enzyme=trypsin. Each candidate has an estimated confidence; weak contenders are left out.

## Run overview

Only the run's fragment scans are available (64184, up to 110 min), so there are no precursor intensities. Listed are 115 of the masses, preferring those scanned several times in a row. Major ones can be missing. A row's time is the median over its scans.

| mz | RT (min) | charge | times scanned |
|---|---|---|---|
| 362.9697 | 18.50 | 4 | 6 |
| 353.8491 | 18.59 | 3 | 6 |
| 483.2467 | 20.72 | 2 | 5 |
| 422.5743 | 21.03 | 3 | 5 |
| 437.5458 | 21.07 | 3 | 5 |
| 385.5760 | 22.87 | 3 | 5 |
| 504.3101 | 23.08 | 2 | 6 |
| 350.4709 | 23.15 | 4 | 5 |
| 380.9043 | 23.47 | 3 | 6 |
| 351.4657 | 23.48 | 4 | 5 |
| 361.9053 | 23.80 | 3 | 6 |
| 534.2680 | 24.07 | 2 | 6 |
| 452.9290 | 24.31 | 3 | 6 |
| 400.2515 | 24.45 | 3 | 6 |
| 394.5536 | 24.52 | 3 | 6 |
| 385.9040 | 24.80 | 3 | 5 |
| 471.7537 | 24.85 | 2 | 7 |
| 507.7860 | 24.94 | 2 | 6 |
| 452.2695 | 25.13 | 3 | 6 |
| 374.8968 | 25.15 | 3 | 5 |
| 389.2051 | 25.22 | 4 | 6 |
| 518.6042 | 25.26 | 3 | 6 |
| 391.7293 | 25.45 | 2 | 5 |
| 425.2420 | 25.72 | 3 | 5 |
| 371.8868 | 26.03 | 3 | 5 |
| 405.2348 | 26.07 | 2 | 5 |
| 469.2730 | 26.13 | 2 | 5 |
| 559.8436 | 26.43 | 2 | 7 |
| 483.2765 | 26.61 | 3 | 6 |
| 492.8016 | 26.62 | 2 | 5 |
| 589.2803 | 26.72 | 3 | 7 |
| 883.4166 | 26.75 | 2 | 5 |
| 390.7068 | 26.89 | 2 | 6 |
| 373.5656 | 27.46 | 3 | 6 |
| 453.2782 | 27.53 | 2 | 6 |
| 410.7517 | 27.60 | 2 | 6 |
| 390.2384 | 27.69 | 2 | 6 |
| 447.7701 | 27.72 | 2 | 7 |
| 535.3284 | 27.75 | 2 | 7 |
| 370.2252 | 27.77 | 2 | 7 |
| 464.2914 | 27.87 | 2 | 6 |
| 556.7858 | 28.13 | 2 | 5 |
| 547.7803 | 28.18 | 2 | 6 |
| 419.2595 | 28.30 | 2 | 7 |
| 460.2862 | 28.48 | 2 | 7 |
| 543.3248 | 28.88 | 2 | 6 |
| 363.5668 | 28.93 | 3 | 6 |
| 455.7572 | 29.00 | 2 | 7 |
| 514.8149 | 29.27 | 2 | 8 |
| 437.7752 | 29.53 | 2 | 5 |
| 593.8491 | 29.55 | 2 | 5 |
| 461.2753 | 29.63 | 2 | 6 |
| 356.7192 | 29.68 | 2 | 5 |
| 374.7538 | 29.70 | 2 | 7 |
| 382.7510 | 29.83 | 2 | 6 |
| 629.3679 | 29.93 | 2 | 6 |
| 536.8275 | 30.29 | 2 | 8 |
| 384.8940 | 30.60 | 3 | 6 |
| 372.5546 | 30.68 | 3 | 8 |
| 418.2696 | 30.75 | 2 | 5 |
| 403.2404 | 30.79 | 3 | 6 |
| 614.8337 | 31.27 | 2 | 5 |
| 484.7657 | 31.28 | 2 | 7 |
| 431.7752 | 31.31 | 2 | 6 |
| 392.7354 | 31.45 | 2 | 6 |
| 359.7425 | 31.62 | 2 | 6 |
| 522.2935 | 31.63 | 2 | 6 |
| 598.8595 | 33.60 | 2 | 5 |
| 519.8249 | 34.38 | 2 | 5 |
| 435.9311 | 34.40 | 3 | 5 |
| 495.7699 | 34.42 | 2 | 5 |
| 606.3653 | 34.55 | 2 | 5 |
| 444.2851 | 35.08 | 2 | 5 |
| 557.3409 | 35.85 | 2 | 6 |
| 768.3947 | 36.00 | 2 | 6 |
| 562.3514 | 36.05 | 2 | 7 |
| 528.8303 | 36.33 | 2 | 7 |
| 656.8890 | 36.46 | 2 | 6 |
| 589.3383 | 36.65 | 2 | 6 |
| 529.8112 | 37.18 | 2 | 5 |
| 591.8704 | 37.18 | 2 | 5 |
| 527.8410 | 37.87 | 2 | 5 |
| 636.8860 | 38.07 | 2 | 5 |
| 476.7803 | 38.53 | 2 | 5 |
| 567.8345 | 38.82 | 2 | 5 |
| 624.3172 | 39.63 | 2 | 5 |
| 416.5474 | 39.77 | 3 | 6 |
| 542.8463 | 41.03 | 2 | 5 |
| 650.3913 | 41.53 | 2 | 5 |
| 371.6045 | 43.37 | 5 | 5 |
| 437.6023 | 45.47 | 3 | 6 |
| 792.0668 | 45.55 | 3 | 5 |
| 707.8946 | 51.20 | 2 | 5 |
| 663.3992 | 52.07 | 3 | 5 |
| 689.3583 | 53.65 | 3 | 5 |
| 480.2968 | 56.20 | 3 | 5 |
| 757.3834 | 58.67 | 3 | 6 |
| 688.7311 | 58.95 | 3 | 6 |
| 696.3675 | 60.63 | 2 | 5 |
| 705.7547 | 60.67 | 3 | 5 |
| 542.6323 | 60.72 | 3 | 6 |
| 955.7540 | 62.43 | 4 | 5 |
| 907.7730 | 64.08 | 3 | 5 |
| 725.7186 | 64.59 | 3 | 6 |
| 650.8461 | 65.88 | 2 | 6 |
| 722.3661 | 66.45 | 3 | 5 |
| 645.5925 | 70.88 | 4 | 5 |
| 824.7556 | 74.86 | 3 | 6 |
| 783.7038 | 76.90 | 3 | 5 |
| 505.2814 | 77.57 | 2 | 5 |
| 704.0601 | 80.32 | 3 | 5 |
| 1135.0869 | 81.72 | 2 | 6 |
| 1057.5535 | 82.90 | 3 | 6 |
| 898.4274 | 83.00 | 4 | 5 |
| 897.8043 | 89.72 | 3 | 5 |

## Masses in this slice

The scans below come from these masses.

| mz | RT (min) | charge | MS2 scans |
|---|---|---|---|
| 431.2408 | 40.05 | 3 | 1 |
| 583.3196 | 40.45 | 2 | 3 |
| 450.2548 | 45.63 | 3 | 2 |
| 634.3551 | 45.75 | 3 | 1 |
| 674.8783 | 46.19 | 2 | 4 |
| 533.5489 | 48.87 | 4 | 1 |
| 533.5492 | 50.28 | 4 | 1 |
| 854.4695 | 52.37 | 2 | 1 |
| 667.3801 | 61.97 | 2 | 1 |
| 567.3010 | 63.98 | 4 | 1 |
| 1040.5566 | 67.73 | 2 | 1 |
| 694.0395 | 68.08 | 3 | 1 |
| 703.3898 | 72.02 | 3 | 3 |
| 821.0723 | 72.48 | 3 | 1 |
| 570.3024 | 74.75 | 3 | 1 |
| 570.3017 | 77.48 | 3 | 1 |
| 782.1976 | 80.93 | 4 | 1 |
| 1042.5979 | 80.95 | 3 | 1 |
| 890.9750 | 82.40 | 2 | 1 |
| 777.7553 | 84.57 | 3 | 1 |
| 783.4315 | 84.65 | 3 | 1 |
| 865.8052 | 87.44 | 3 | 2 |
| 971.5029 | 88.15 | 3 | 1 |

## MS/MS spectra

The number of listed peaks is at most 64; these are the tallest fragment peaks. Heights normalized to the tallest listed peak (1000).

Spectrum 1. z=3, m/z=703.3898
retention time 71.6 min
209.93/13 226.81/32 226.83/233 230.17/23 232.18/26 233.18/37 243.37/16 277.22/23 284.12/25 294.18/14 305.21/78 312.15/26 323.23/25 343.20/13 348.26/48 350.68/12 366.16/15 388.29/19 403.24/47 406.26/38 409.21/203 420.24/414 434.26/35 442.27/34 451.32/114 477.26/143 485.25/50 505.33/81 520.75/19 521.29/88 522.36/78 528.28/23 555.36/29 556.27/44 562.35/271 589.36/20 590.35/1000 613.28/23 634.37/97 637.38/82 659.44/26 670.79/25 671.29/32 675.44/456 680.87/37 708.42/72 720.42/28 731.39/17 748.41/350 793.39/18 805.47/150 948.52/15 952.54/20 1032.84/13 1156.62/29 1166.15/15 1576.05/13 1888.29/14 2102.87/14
Best match: (tmtpro)-TDLNPPVDFPADAK(tmtpro)
Confidence in the match: 0.99
Annotated peaks: 451.32 -> y1; 522.36 -> y2; 637.38 -> y3; 708.42 -> y4; 805.47 -> y5; 403.24 -> y5++; 952.54 -> y6; 680.87 -> y10++; 406.26 -> b1; 521.29 -> b2; 634.37 -> b3; 748.41 -> b4; 1156.62 -> b8; 505.33 -> y2-NH3; 731.39 -> b4-NH3; 720.42 -> a4; 284.12 -> internal PAD; 294.18 -> internal PPV; 312.15 -> internal PVD; 409.21 -> internal PPVD; 556.27 -> internal PPVDF; 305.21 -> tag ion

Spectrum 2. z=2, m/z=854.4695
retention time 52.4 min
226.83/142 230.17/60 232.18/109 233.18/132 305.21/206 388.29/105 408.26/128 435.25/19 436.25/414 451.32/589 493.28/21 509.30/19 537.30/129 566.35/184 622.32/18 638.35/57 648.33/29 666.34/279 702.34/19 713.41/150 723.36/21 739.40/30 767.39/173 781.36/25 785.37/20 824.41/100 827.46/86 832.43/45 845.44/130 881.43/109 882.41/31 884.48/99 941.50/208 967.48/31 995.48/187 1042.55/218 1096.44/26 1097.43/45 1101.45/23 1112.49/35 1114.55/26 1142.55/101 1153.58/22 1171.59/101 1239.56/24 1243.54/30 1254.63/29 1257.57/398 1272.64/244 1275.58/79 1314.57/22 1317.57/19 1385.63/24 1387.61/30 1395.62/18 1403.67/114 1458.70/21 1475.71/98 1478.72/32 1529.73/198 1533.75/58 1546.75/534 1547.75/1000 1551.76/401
Best match: none found
A peptide near this m/z would explain some peaks: (tmtpro)-MTETGGNFDK(tmtpro)/2 at m/z 854.45, with 451.32 -> y1; 537.30 -> b2; 566.35 -> y2; 666.34 -> b3; 713.41 -> y3; 767.39 -> b4; 824.41 -> b5; 827.46 -> y4; 881.43 -> b6; 884.48 -> y5; 941.50 -> y6; 995.48 -> b7; 1042.55 -> y7; 1142.55 -> b8; 1171.59 -> y8; 1257.57 -> b9; 1272.64 -> y9

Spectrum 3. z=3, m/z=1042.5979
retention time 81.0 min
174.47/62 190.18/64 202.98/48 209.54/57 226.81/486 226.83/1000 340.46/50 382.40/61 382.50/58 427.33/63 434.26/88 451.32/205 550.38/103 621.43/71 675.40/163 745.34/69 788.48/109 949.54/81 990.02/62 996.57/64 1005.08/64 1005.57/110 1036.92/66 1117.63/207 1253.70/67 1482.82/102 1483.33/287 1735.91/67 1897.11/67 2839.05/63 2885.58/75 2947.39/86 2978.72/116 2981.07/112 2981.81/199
Best match: (tmtpro)-EQIITLDLPK(tmtpro)DTEEEAAAVK(tmtpro)
Confidence in the match: 0.90
Annotated peaks: 451.32 -> y1; 550.38 -> y2; 621.43 -> y3; 1005.08 -> y13++; 434.26 -> b1; 675.40 -> b3; 788.48 -> b4; 1117.63 -> b7; 996.57 -> y13-NH3++; 1036.92 -> parent-NH3+++; 1005.57 -> y13++ 13C

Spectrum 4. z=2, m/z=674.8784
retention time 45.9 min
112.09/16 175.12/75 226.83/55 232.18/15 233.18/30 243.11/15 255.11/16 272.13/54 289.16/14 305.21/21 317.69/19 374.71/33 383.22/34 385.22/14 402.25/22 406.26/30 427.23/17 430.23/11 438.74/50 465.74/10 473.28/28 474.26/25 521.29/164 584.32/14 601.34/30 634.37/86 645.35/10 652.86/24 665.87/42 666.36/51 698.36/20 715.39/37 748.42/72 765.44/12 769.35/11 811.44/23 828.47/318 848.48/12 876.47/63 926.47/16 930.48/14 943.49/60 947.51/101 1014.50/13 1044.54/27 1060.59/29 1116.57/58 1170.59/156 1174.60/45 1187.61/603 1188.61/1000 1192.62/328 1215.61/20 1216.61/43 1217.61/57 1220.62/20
Best match: (tmtpro)-TDINQALNR
Confidence in the match: 0.99
Annotated peaks: 175.12 -> y1; 289.16 -> y2; 402.25 -> y3; 473.28 -> y4; 601.34 -> y5; 715.39 -> y6; 828.47 -> y7; 943.49 -> y8; 406.26 -> b1; 521.29 -> b2; 634.37 -> b3; 748.42 -> b4; 876.47 -> b5; 947.51 -> b6; 1060.59 -> b7; 272.13 -> y2-NH3; 385.22 -> y3-NH3; 584.32 -> y5-NH3; 698.36 -> y6-NH3; 811.44 -> y7-NH3; 926.47 -> y8-NH3; 930.48 -> b6-NH3; 848.48 -> a5; 665.87 -> parent-H2O++; 666.36 -> parent-NH3++; 427.23 -> internal INQA; 112.09 -> imm R-NH3; 305.21 -> tag ion

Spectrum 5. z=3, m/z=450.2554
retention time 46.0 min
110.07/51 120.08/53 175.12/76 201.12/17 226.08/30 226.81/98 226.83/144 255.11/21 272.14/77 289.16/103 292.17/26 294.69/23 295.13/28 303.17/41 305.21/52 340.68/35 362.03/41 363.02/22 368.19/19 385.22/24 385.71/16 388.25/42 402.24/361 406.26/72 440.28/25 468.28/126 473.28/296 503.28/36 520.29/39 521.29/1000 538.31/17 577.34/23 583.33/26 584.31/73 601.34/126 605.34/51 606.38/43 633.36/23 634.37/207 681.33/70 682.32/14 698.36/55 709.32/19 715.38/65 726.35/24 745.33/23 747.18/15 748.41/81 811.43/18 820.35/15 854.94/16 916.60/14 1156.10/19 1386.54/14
The same neutral mass as scan 4, in a different charge state and at about the same time. Shared peaks include scan 4's b3, b4, y1, y2, y3, y4, y5 and y6.
Best match: (tmtpro)-TDINQALNR
Confidence in the match: 0.99
Annotated peaks: 175.12 -> y1; 289.16 -> y2; 402.24 -> y3; 473.28 -> y4; 601.34 -> y5; 715.38 -> y6; 406.26 -> b1; 521.29 -> b2; 634.37 -> b3; 748.41 -> b4; 272.14 -> y2-NH3; 385.22 -> y3-NH3; 584.31 -> y5-NH3; 698.36 -> y6-NH3; 811.43 -> y7-NH3; 503.28 -> b2-H2O; 606.38 -> a3; 305.21 -> tag ion

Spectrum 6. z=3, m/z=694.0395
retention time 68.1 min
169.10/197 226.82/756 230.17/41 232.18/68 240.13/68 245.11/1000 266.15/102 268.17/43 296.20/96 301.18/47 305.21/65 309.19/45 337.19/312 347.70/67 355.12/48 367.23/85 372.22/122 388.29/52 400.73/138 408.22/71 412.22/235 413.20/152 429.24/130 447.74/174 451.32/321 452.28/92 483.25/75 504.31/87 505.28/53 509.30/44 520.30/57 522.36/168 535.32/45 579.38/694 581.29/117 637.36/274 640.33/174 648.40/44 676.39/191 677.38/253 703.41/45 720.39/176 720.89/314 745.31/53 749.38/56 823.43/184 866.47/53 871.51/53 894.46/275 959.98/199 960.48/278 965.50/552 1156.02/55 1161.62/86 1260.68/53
Best match: (tmtpro)-FGQGEAAPVVAPAPAPAPE
Confidence in the match: 0.99
Annotated peaks: 245.11 -> y2; 413.20 -> y4; 581.29 -> y6; 749.38 -> y8; 452.28 -> b1; 509.30 -> b2; 637.36 -> b3; 823.43 -> b5; 894.46 -> b6; 965.50 -> b7; 1161.62 -> b9; 1260.68 -> b10; 866.47 -> a6; 240.13 -> internal AAP; 266.15 -> internal PAP; 268.17 -> internal APV; 296.20 -> internal PVV; 337.19 -> internal APAP; 367.23 -> internal APVV; 505.28 -> internal PAPAPA; 535.32 -> internal PVVAPA; 305.21 -> tag ion

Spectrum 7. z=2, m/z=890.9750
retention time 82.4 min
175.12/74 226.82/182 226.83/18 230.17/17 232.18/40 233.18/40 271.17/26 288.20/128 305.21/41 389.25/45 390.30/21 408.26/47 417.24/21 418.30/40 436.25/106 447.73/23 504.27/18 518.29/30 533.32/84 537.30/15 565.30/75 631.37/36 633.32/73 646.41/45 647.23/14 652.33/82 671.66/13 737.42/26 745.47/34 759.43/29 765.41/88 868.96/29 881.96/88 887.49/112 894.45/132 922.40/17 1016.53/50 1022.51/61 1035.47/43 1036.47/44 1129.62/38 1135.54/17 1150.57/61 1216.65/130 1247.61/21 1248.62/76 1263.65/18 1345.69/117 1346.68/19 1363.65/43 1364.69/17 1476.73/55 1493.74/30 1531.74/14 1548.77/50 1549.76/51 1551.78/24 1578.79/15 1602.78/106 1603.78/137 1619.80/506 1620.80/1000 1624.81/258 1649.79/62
Best match: (tmtpro)-MESIEQQLTELR
Confidence in the match: 0.99
Annotated peaks: 175.12 -> y1; 288.20 -> y2; 417.24 -> y3; 518.29 -> y4; 631.37 -> y5; 759.43 -> y6; 887.49 -> y7; 1016.53 -> y8; 1129.62 -> y9; 1216.65 -> y10; 1345.69 -> y11; 436.25 -> b1; 565.30 -> b2; 652.33 -> b3; 765.41 -> b4; 894.45 -> b5; 1022.51 -> b6; 1150.57 -> b7; 1263.65 -> b8; 1364.69 -> b9; 1493.74 -> b10; 271.17 -> y2-NH3; 1346.68 -> b9-H2O; 1476.73 -> b10-NH3; 408.26 -> a1; 537.30 -> a2; 737.42 -> a4; 881.96 -> parent-H2O++; 305.21 -> tag ion

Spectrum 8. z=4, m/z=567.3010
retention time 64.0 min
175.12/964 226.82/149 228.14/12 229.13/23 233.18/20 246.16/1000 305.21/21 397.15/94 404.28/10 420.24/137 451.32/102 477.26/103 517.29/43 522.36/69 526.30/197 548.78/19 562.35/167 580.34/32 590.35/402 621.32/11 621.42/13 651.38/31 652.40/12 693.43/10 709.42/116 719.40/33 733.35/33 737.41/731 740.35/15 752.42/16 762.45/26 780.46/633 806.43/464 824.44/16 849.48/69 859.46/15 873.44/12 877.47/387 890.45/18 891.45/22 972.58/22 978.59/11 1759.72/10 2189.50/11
Best match: (tmtpro)-AGFATSQEAYDEAVAK(tmtpro)
Confidence in the match: 0.90
Annotated peaks: 451.32 -> y1; 522.36 -> y2; 621.42 -> y3; 580.34 -> b3; 651.38 -> b4; 752.42 -> b5; 305.21 -> tag ion

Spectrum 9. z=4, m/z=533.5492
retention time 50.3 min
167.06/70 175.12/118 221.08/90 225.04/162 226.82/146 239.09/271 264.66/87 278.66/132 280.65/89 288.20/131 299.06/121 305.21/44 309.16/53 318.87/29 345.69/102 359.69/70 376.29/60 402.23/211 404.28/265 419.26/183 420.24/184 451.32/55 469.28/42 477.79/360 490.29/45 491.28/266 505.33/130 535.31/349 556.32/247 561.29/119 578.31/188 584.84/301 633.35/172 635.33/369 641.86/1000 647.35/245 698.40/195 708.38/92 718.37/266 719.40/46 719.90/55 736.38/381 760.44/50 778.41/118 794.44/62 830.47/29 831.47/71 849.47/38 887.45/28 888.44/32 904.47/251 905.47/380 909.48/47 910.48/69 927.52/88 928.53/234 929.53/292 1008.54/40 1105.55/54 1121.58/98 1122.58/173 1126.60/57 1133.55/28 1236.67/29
Best match: (tmtpro)-DASGTINVDID(-h2o)HK(tmtpro)R
Confidence in the match: 0.85
Annotated peaks: 175.12 -> y1; 477.79 -> y5++; 318.87 -> y5+++; 535.31 -> y6++; 584.84 -> y7++; 641.86 -> y8++; 698.40 -> y9++; 420.24 -> b1; 491.28 -> b2; 578.31 -> b3; 635.33 -> b4; 736.38 -> b5; 849.47 -> b6; 469.28 -> y5-NH3++; 633.35 -> y8-NH3++; 718.37 -> b5-H2O; 708.38 -> a5; 305.21 -> tag ion

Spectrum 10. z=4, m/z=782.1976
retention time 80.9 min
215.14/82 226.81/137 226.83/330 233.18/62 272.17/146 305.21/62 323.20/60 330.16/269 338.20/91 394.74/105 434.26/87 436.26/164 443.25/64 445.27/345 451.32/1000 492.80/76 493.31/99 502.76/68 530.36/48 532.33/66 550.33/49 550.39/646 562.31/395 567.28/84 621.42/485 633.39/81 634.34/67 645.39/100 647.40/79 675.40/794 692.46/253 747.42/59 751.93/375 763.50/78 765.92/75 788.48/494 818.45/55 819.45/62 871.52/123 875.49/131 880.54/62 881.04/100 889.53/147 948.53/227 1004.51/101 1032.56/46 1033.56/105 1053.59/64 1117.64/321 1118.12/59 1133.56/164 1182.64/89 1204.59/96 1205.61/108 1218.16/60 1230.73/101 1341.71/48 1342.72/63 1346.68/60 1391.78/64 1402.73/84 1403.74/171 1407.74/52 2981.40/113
The same neutral mass as scan 3, in a different charge state and at about the same time. The peaks in common include scan 3's b1, b3, b4, b7, y1, y2 and y3.
Best match: (tmtpro)-EQIITLDLPK(tmtpro)DTEEEAAAVK(tmtpro)
Confidence in the match: 0.99
Annotated peaks: 451.32 -> y1; 550.39 -> y2; 621.42 -> y3; 692.46 -> y4; 763.50 -> y5; 948.53 -> y12++; 434.26 -> b1; 562.31 -> b2; 675.40 -> b3; 788.48 -> b4; 889.53 -> b5; 1117.64 -> b7; 1230.73 -> b8; 880.54 -> b10++; 871.52 -> b5-H2O; 647.40 -> a3; 215.14 -> internal IT; 330.16 -> internal TLD; 443.25 -> internal ITLD; 530.36 -> internal PK(tmtpro); 645.39 -> internal PK(tmtpro)D; 1004.51 -> internal PK(tmtpro)DTEE; 305.21 -> tag ion; 881.04 -> b10++ 13C

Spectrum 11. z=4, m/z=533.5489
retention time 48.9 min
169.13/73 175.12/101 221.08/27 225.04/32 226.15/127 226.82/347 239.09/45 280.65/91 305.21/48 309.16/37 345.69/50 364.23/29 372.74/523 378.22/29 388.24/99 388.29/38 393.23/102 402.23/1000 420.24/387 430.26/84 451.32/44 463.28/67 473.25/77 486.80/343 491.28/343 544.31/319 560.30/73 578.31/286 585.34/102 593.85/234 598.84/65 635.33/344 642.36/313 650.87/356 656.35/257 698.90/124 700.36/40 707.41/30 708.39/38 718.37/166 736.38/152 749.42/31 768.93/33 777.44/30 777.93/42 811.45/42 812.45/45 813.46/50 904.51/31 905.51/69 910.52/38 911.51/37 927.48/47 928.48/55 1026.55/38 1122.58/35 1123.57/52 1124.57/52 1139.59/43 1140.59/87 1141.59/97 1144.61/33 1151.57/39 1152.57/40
Same precursor as scan 9. A modification may sit on another residue here, which would move the fragments between the two sites. Shared peaks include that scan's b1, b2, b3, b4 and y1.
Best match: (tmtpro)-DASGT(-h2o)INVDIDHK(tmtpro)R
Confidence in the match: 0.85
Annotated peaks: 175.12 -> y1; 372.74 -> y3++; 430.26 -> y4++; 486.80 -> y5++; 544.31 -> y6++; 593.85 -> y7++; 650.87 -> y8++; 707.41 -> y9++; 777.44 -> y11++; 420.24 -> b1; 491.28 -> b2; 578.31 -> b3; 635.33 -> b4; 718.37 -> b5; 364.23 -> y3-NH3++; 642.36 -> y8-NH3++; 698.90 -> y9-NH3++; 768.93 -> y11-NH3++; 560.30 -> b3-H2O; 700.36 -> b5-H2O; 927.48 -> b7-H2O; 1026.55 -> b8-H2O; 463.28 -> a2; 305.21 -> tag ion; 928.48 -> b7-H2O 13C

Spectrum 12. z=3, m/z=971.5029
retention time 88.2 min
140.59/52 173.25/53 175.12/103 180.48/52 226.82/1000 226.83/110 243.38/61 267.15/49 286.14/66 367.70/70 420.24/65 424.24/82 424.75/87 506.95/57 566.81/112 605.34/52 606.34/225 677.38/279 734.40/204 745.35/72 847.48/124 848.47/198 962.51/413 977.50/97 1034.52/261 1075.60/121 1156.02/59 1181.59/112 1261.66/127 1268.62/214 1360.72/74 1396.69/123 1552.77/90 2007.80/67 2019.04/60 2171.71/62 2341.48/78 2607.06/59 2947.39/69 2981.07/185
Best match: (tmtpro)-DSVAGLDLGEVGVQSFGEGNEFIIR
Confidence in the match: 0.99
Annotated peaks: 175.12 -> y1; 848.47 -> y7; 977.50 -> y8; 1034.52 -> y9; 1181.59 -> y10; 1268.62 -> y11; 1396.69 -> y12; 1552.77 -> y14; 420.24 -> b1; 606.34 -> b3; 677.38 -> b4; 734.40 -> b5; 847.48 -> b6; 962.51 -> b7; 1075.60 -> b8; 1261.66 -> b10; 1360.72 -> b11; 286.14 -> internal GLD

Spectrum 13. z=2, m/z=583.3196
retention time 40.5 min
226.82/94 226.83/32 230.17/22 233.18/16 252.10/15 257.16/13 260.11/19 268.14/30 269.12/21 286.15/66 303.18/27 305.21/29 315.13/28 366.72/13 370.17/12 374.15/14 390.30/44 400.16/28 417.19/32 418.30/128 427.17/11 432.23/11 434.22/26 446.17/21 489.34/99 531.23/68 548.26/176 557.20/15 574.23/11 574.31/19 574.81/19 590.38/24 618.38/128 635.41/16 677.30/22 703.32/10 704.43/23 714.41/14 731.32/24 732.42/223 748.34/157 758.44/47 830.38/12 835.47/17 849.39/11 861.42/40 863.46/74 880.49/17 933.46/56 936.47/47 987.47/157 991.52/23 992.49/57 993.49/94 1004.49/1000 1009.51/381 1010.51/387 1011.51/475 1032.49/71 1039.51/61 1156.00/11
Best match: (tmtpro)-IAENMQR
Confidence in the match: 0.99
Annotated peaks: 303.18 -> y2; 434.22 -> y3; 548.26 -> y4; 677.30 -> y5; 748.34 -> y6; 418.30 -> b1; 489.34 -> b2; 618.38 -> b3; 732.42 -> b4; 863.46 -> b5; 991.52 -> b6; 286.15 -> y2-NH3; 417.19 -> y3-NH3; 531.23 -> y4-NH3; 731.32 -> y6-NH3; 714.41 -> b4-H2O; 390.30 -> a1; 590.38 -> a3; 704.43 -> a4; 835.47 -> a5; 574.31 -> parent-H2O++; 574.81 -> parent-NH3++; 315.13 -> internal AEN; 374.15 -> internal NMQ; 446.17 -> internal AENM; 305.21 -> tag ion

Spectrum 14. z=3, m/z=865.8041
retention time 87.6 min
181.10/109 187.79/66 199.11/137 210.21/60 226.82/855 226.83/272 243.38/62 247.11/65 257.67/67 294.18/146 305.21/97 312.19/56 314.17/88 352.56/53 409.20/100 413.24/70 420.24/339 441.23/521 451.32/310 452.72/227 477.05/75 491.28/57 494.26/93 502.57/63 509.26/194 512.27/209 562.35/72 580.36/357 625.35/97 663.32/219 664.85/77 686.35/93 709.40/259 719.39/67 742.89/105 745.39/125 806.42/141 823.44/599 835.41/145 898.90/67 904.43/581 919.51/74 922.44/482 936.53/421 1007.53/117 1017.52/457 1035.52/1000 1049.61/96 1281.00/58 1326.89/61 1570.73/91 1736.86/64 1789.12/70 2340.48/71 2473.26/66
Best match: (tmtpro)-N(deam)AGDTASIPTIEAILNEEK(tmtpro)
Confidence in the match: 0.99
Annotated peaks: 451.32 -> y1; 580.36 -> y2; 709.40 -> y3; 823.44 -> y4; 936.53 -> y5; 1049.61 -> y6; 625.35 -> y8++; 420.24 -> b1; 491.28 -> b2; 663.32 -> b4; 835.41 -> b6; 922.44 -> b7; 1035.52 -> b8; 562.35 -> y2-H2O; 806.42 -> y4-NH3; 919.51 -> y5-NH3; 904.43 -> b7-H2O; 1017.52 -> b8-H2O; 1007.53 -> a8; 181.10 -> internal PT-H2O; 199.11 -> internal PT; 294.18 -> internal IPT-H2O; 312.19 -> internal IPT; 314.17 -> internal IEA; 441.23 -> internal PTIE; 512.27 -> internal PTIEA; 305.21 -> tag ion

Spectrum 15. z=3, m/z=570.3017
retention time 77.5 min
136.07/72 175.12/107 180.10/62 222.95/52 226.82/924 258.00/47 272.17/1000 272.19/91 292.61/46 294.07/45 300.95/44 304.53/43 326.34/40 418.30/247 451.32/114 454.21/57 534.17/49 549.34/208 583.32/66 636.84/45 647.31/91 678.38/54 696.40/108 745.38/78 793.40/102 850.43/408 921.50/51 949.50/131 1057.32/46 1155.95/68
Best match: (tmtpro)-LMEDGVLM(ox)IDPR
Confidence in the match: 0.99
Annotated peaks: 175.12 -> y1; 272.17 -> y2; 647.31 -> y5; 418.30 -> b1; 549.34 -> b2; 678.38 -> b3; 793.40 -> b4; 850.43 -> b5; 949.50 -> b6; 583.32 -> y5-CH4SO; 696.40 -> y6-CH4SO; 921.50 -> a6

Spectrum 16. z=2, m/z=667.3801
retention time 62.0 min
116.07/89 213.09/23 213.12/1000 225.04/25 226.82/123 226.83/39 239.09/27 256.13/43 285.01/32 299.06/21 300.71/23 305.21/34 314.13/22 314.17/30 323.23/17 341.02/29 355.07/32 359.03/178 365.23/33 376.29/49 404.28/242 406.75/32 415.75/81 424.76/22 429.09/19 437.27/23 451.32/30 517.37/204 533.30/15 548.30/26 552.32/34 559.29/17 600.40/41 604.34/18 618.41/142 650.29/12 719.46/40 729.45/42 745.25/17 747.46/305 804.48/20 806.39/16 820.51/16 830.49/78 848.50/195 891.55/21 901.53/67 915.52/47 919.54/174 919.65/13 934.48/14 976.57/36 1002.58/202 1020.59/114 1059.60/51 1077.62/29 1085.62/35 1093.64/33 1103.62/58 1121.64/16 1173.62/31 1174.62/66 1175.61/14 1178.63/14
Best match: (tmtpro)-VLTETATTPP
Confidence in the match: 0.99
Annotated peaks: 116.07 -> y1; 213.12 -> y2; 314.17 -> y3; 404.28 -> b1; 517.37 -> b2; 618.41 -> b3; 747.46 -> b4; 848.50 -> b5; 919.54 -> b6; 1020.59 -> b7; 1121.64 -> b8; 600.40 -> b3-H2O; 729.45 -> b4-H2O; 830.49 -> b5-H2O; 901.53 -> b6-H2O; 1002.58 -> b7-H2O; 1103.62 -> b8-H2O; 376.29 -> a1; 719.46 -> a4; 820.51 -> a5; 891.55 -> a6; 1093.64 -> a8; 305.21 -> tag ion

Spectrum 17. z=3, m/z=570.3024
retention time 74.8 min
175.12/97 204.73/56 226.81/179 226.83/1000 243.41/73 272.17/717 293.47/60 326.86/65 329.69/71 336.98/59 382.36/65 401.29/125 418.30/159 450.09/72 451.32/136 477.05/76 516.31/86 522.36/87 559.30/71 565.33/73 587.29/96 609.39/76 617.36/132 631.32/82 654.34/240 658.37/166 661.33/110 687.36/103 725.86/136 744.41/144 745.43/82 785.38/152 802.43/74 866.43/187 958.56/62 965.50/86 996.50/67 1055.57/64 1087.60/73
Same precursor as scan 15, but 3 min earlier. A modification may sit on another residue here, which would move the fragments between the two sites. Shared peaks include scan 15's b1, y1 and y2.
Best match: (tmtpro)-LM(ox)EDGVLMIDPR
Confidence in the match: 0.99
Annotated peaks: 175.12 -> y1; 272.17 -> y2; 631.32 -> y5; 744.41 -> y6; 418.30 -> b1; 565.33 -> b2; 866.43 -> b5; 965.50 -> b6

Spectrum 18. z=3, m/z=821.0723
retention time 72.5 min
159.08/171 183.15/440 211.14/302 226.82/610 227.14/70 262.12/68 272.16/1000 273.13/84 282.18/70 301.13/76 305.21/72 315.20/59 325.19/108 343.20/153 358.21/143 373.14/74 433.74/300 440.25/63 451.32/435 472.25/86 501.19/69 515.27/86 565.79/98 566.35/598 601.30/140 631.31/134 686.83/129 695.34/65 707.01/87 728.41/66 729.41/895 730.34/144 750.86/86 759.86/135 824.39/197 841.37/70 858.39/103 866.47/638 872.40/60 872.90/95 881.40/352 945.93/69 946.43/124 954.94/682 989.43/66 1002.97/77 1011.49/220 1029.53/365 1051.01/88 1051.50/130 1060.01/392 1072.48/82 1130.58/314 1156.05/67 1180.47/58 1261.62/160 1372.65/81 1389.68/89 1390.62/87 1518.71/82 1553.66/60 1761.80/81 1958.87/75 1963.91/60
Best match: TGIAPLFNEEQMTYHYDK(tmtpro)
Confidence in the match: 0.99
Annotated peaks: 451.32 -> y1; 566.35 -> y2; 729.41 -> y3; 866.47 -> y4; 433.74 -> y4++; 1029.53 -> y5; 515.27 -> y5++; 1130.58 -> y6; 565.79 -> y6++; 1261.62 -> y7; 631.31 -> y7++; 1389.68 -> y8; 695.34 -> y8++; 1518.71 -> y9; 759.86 -> y9++; 824.39 -> y10++; 1761.80 -> y11; 881.40 -> y11++; 954.94 -> y12++; 1011.49 -> y13++; 1060.01 -> y14++; 159.08 -> b2; 272.16 -> b3; 343.20 -> b4; 440.25 -> b5; 1372.65 -> y8-NH3; 686.83 -> y8-NH3++; 750.86 -> y9-H2O++; 872.40 -> y11-H2O++; 872.90 -> y11-NH3++; 945.93 -> y12-H2O++; 946.43 -> y12-NH3++; 1002.97 -> y13-NH3++; 1051.01 -> y14-H2O++; 1051.50 -> y14-NH3++; 325.19 -> b4-H2O; 858.39 -> b15-NH3++; 315.20 -> a4; 183.15 -> internal PL-CO; 211.14 -> internal PL; 262.12 -> internal FN; 273.13 -> internal YH-CO; 282.18 -> internal IAP; 301.13 -> internal YH; 358.21 -> internal PLF; 373.14 -> internal NEE; 472.25 -> internal PLFN; 501.19 -> internal NEEQ; 601.30 -> internal PLFNE; 730.34 -> internal PLFNEE; 305.21 -> tag ion

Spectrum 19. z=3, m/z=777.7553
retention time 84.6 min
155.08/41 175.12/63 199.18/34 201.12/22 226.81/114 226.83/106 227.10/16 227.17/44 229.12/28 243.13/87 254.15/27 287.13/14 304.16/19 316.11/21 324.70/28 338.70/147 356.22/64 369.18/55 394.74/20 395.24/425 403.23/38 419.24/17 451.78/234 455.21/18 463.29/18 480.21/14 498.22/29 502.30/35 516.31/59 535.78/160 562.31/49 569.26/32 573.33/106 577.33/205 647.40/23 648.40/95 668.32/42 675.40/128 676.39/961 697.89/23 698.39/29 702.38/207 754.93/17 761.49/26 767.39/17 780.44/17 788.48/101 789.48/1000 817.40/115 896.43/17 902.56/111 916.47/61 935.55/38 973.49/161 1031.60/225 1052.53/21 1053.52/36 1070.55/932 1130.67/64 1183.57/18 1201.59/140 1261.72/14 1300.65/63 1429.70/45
Best match: (tmtpro)-SAGGVLIEVMPGVDEAVVER
Confidence in the match: 0.99
Annotated peaks: 175.12 -> y1; 304.16 -> y2; 403.23 -> y3; 502.30 -> y4; 573.33 -> y5; 702.38 -> y6; 817.40 -> y7; 916.47 -> y8; 973.49 -> y9; 1070.55 -> y10; 535.78 -> y10++; 1201.59 -> y11; 1300.65 -> y12; 1429.70 -> y13; 463.29 -> b2; 577.33 -> b4; 676.39 -> b5; 789.48 -> b6; 902.56 -> b7; 1031.60 -> b8; 1130.67 -> b9; 1261.72 -> b10; 287.13 -> y2-NH3; 1052.53 -> y10-H2O; 1053.52 -> y10-NH3; 1183.57 -> y11-H2O; 648.40 -> a5; 761.49 -> a6; 155.08 -> internal PG; 199.18 -> internal LI-CO; 201.12 -> internal EV-CO; 227.17 -> internal LI; 229.12 -> internal EV; 243.13 -> internal IE; 254.15 -> internal PGV; 316.11 -> internal DEA; 356.22 -> internal LIE; 369.18 -> internal PGVD; 498.22 -> internal PGVDE; 569.26 -> internal PGVDEA

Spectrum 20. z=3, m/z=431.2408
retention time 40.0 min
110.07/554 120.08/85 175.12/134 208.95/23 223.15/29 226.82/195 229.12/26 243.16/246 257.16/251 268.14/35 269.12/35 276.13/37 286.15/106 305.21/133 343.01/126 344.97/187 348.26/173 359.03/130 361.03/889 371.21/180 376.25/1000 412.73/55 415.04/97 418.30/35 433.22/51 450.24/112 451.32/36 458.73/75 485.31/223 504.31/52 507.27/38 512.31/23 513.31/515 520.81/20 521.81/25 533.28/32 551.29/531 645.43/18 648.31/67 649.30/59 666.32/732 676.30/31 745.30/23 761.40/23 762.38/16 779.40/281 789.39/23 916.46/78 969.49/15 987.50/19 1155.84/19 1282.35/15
Best match: (tmtpro)-AHIDTFQR
Confidence in the match: 0.99
Annotated peaks: 175.12 -> y1; 450.24 -> y3; 551.29 -> y4; 666.32 -> y5; 779.40 -> y6; 916.46 -> y7; 458.73 -> y7++; 376.25 -> b1; 513.31 -> b2; 257.16 -> b2++; 371.21 -> b4++; 286.15 -> y2-NH3; 433.22 -> y3-NH3; 533.28 -> y4-H2O; 648.31 -> y5-H2O; 649.30 -> y5-NH3; 761.40 -> y6-H2O; 762.38 -> y6-NH3; 412.73 -> b5-H2O++; 348.26 -> a1; 485.31 -> a2; 229.12 -> internal ID; 276.13 -> internal FQ; 110.07 -> imm H; 120.08 -> imm F; 305.21 -> tag ion

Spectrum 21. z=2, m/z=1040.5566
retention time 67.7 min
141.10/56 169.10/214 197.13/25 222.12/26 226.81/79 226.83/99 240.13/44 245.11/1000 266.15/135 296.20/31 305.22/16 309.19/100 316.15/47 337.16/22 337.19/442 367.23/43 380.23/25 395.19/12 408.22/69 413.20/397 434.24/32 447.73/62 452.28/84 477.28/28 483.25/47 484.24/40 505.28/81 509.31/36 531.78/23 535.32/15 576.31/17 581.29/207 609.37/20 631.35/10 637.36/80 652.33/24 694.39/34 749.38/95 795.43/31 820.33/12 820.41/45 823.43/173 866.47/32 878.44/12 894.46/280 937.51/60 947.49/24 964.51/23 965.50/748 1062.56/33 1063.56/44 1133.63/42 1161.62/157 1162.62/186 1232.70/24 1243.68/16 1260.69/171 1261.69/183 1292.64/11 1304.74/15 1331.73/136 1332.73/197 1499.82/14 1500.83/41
The same neutral mass as scan 6, at another charge and at about the same time. Recurring here: scan 6's b6, b7, b9, b10, y2, y4, y6 and y8.
Best match: (tmtpro)-FGQGEAAPVVAPAPAPAPE
Confidence in the match: 0.99
Annotated peaks: 245.11 -> y2; 316.15 -> y3; 413.20 -> y4; 484.24 -> y5; 581.29 -> y6; 652.33 -> y7; 749.38 -> y8; 820.41 -> y9; 452.28 -> b1; 509.31 -> b2; 637.36 -> b3; 694.39 -> b4; 823.43 -> b5; 894.46 -> b6; 965.50 -> b7; 1062.56 -> b8; 1161.62 -> b9; 1260.69 -> b10; 1331.73 -> b11; 1499.82 -> b13; 395.19 -> y4-H2O; 947.49 -> b7-H2O; 1243.68 -> b10-NH3; 609.37 -> a3; 795.43 -> a5; 866.47 -> a6; 937.51 -> a7; 1133.63 -> a9; 1232.70 -> a10; 141.10 -> internal AP-CO; 169.10 -> internal AP; 197.13 -> internal PV; 240.13 -> internal AAP; 266.15 -> internal PAP; 296.20 -> internal PVV; 337.19 -> internal APAP; 367.23 -> internal APVV; 434.24 -> internal PAPAP; 505.28 -> internal PAPAPA; 535.32 -> internal PVVAPA; 305.22 -> tag ion; 1162.62 -> b9 13C; 1261.69 -> b10 13C; 1332.73 -> b11 13C

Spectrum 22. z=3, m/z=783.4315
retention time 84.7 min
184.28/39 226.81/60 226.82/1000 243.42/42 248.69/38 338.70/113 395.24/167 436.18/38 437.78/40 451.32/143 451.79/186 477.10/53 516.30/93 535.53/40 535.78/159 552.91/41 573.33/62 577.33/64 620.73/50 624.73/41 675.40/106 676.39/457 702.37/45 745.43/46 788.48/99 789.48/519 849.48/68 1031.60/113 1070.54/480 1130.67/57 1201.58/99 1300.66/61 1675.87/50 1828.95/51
Best match: (tmtpro)-SAGGVLIEVM(ox)PGVDEAVVER as its M+1 isotope
Confidence in the match: 0.90
Annotated peaks: 573.33 -> y5; 702.37 -> y6; 1070.54 -> y10; 535.78 -> y10++; 577.33 -> b4; 676.39 -> b5; 789.48 -> b6; 1031.60 -> b8; 1130.67 -> b9

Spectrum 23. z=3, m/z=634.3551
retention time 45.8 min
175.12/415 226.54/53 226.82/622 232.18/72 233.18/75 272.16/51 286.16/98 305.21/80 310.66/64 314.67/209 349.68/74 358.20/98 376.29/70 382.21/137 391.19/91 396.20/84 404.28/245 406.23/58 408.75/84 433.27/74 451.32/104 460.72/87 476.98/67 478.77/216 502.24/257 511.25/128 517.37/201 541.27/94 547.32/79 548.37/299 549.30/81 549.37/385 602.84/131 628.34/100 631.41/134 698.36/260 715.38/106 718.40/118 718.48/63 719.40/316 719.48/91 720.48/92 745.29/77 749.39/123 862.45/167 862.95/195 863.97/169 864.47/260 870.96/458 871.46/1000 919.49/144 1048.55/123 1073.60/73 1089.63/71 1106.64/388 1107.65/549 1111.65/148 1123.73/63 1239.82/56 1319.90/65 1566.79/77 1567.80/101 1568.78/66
Best match: (tmtpro)-VINQGEGAIPARTDR
Confidence in the match: 0.99
Annotated peaks: 175.12 -> y1; 391.19 -> y3; 715.38 -> y6; 358.20 -> y6++; 478.77 -> y9++; 749.39 -> y14++; 404.28 -> b1; 517.37 -> b2; 631.41 -> b3; 1073.60 -> b8; 863.97 -> b14++; 698.36 -> y6-NH3; 349.68 -> y6-NH3++; 406.23 -> y7-NH3++; 376.29 -> a1; 541.27 -> internal PARTD; 305.21 -> tag ion; 864.47 -> b14++ 13C

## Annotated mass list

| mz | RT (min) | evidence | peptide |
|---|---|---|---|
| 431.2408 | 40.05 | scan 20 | (tmtpro)-AHIDTFQR |
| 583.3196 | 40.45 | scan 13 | (tmtpro)-IAENMQR |
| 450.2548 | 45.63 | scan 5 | (tmtpro)-TDINQALNR |
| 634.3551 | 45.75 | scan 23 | (tmtpro)-VINQGEGAIPARTDR |
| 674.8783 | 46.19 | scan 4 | (tmtpro)-TDINQALNR |
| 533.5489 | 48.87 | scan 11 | (tmtpro)-DASGT(-h2o)INVDIDHK(tmtpro)R |
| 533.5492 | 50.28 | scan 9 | (tmtpro)-DASGTINVDID(-h2o)HK(tmtpro)R |
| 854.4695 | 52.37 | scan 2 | unlabelled |
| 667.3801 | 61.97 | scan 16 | (tmtpro)-VLTETATTPP |
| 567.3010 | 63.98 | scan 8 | (tmtpro)-AGFATSQEAYDEAVAK(tmtpro) |
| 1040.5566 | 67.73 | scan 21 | (tmtpro)-FGQGEAAPVVAPAPAPAPE |
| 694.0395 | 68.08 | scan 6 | (tmtpro)-FGQGEAAPVVAPAPAPAPE |
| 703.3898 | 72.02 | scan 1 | (tmtpro)-TDLNPPVDFPADAK(tmtpro) |
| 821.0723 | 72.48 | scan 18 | TGIAPLFNEEQMTYHYDK(tmtpro) |
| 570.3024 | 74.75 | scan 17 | (tmtpro)-LM(ox)EDGVLMIDPR |
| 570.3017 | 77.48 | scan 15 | (tmtpro)-LMEDGVLM(ox)IDPR |
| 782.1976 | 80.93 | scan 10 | (tmtpro)-EQIITLDLPK(tmtpro)DTEEEAAAVK(tmtpro) |
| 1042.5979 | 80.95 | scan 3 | (tmtpro)-EQIITLDLPK(tmtpro)DTEEEAAAVK(tmtpro) |
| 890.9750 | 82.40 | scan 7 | (tmtpro)-MESIEQQLTELR |
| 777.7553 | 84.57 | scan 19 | (tmtpro)-SAGGVLIEVMPGVDEAVVER |
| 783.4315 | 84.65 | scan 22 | (tmtpro)-SAGGVLIEVM(ox)PGVDEAVVER as its M+1 isotope |
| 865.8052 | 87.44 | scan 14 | (tmtpro)-N(deam)AGDTASIPTIEAILNEEK(tmtpro) |
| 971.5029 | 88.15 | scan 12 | (tmtpro)-DSVAGLDLGEVGVQSFGEGNEFIIR |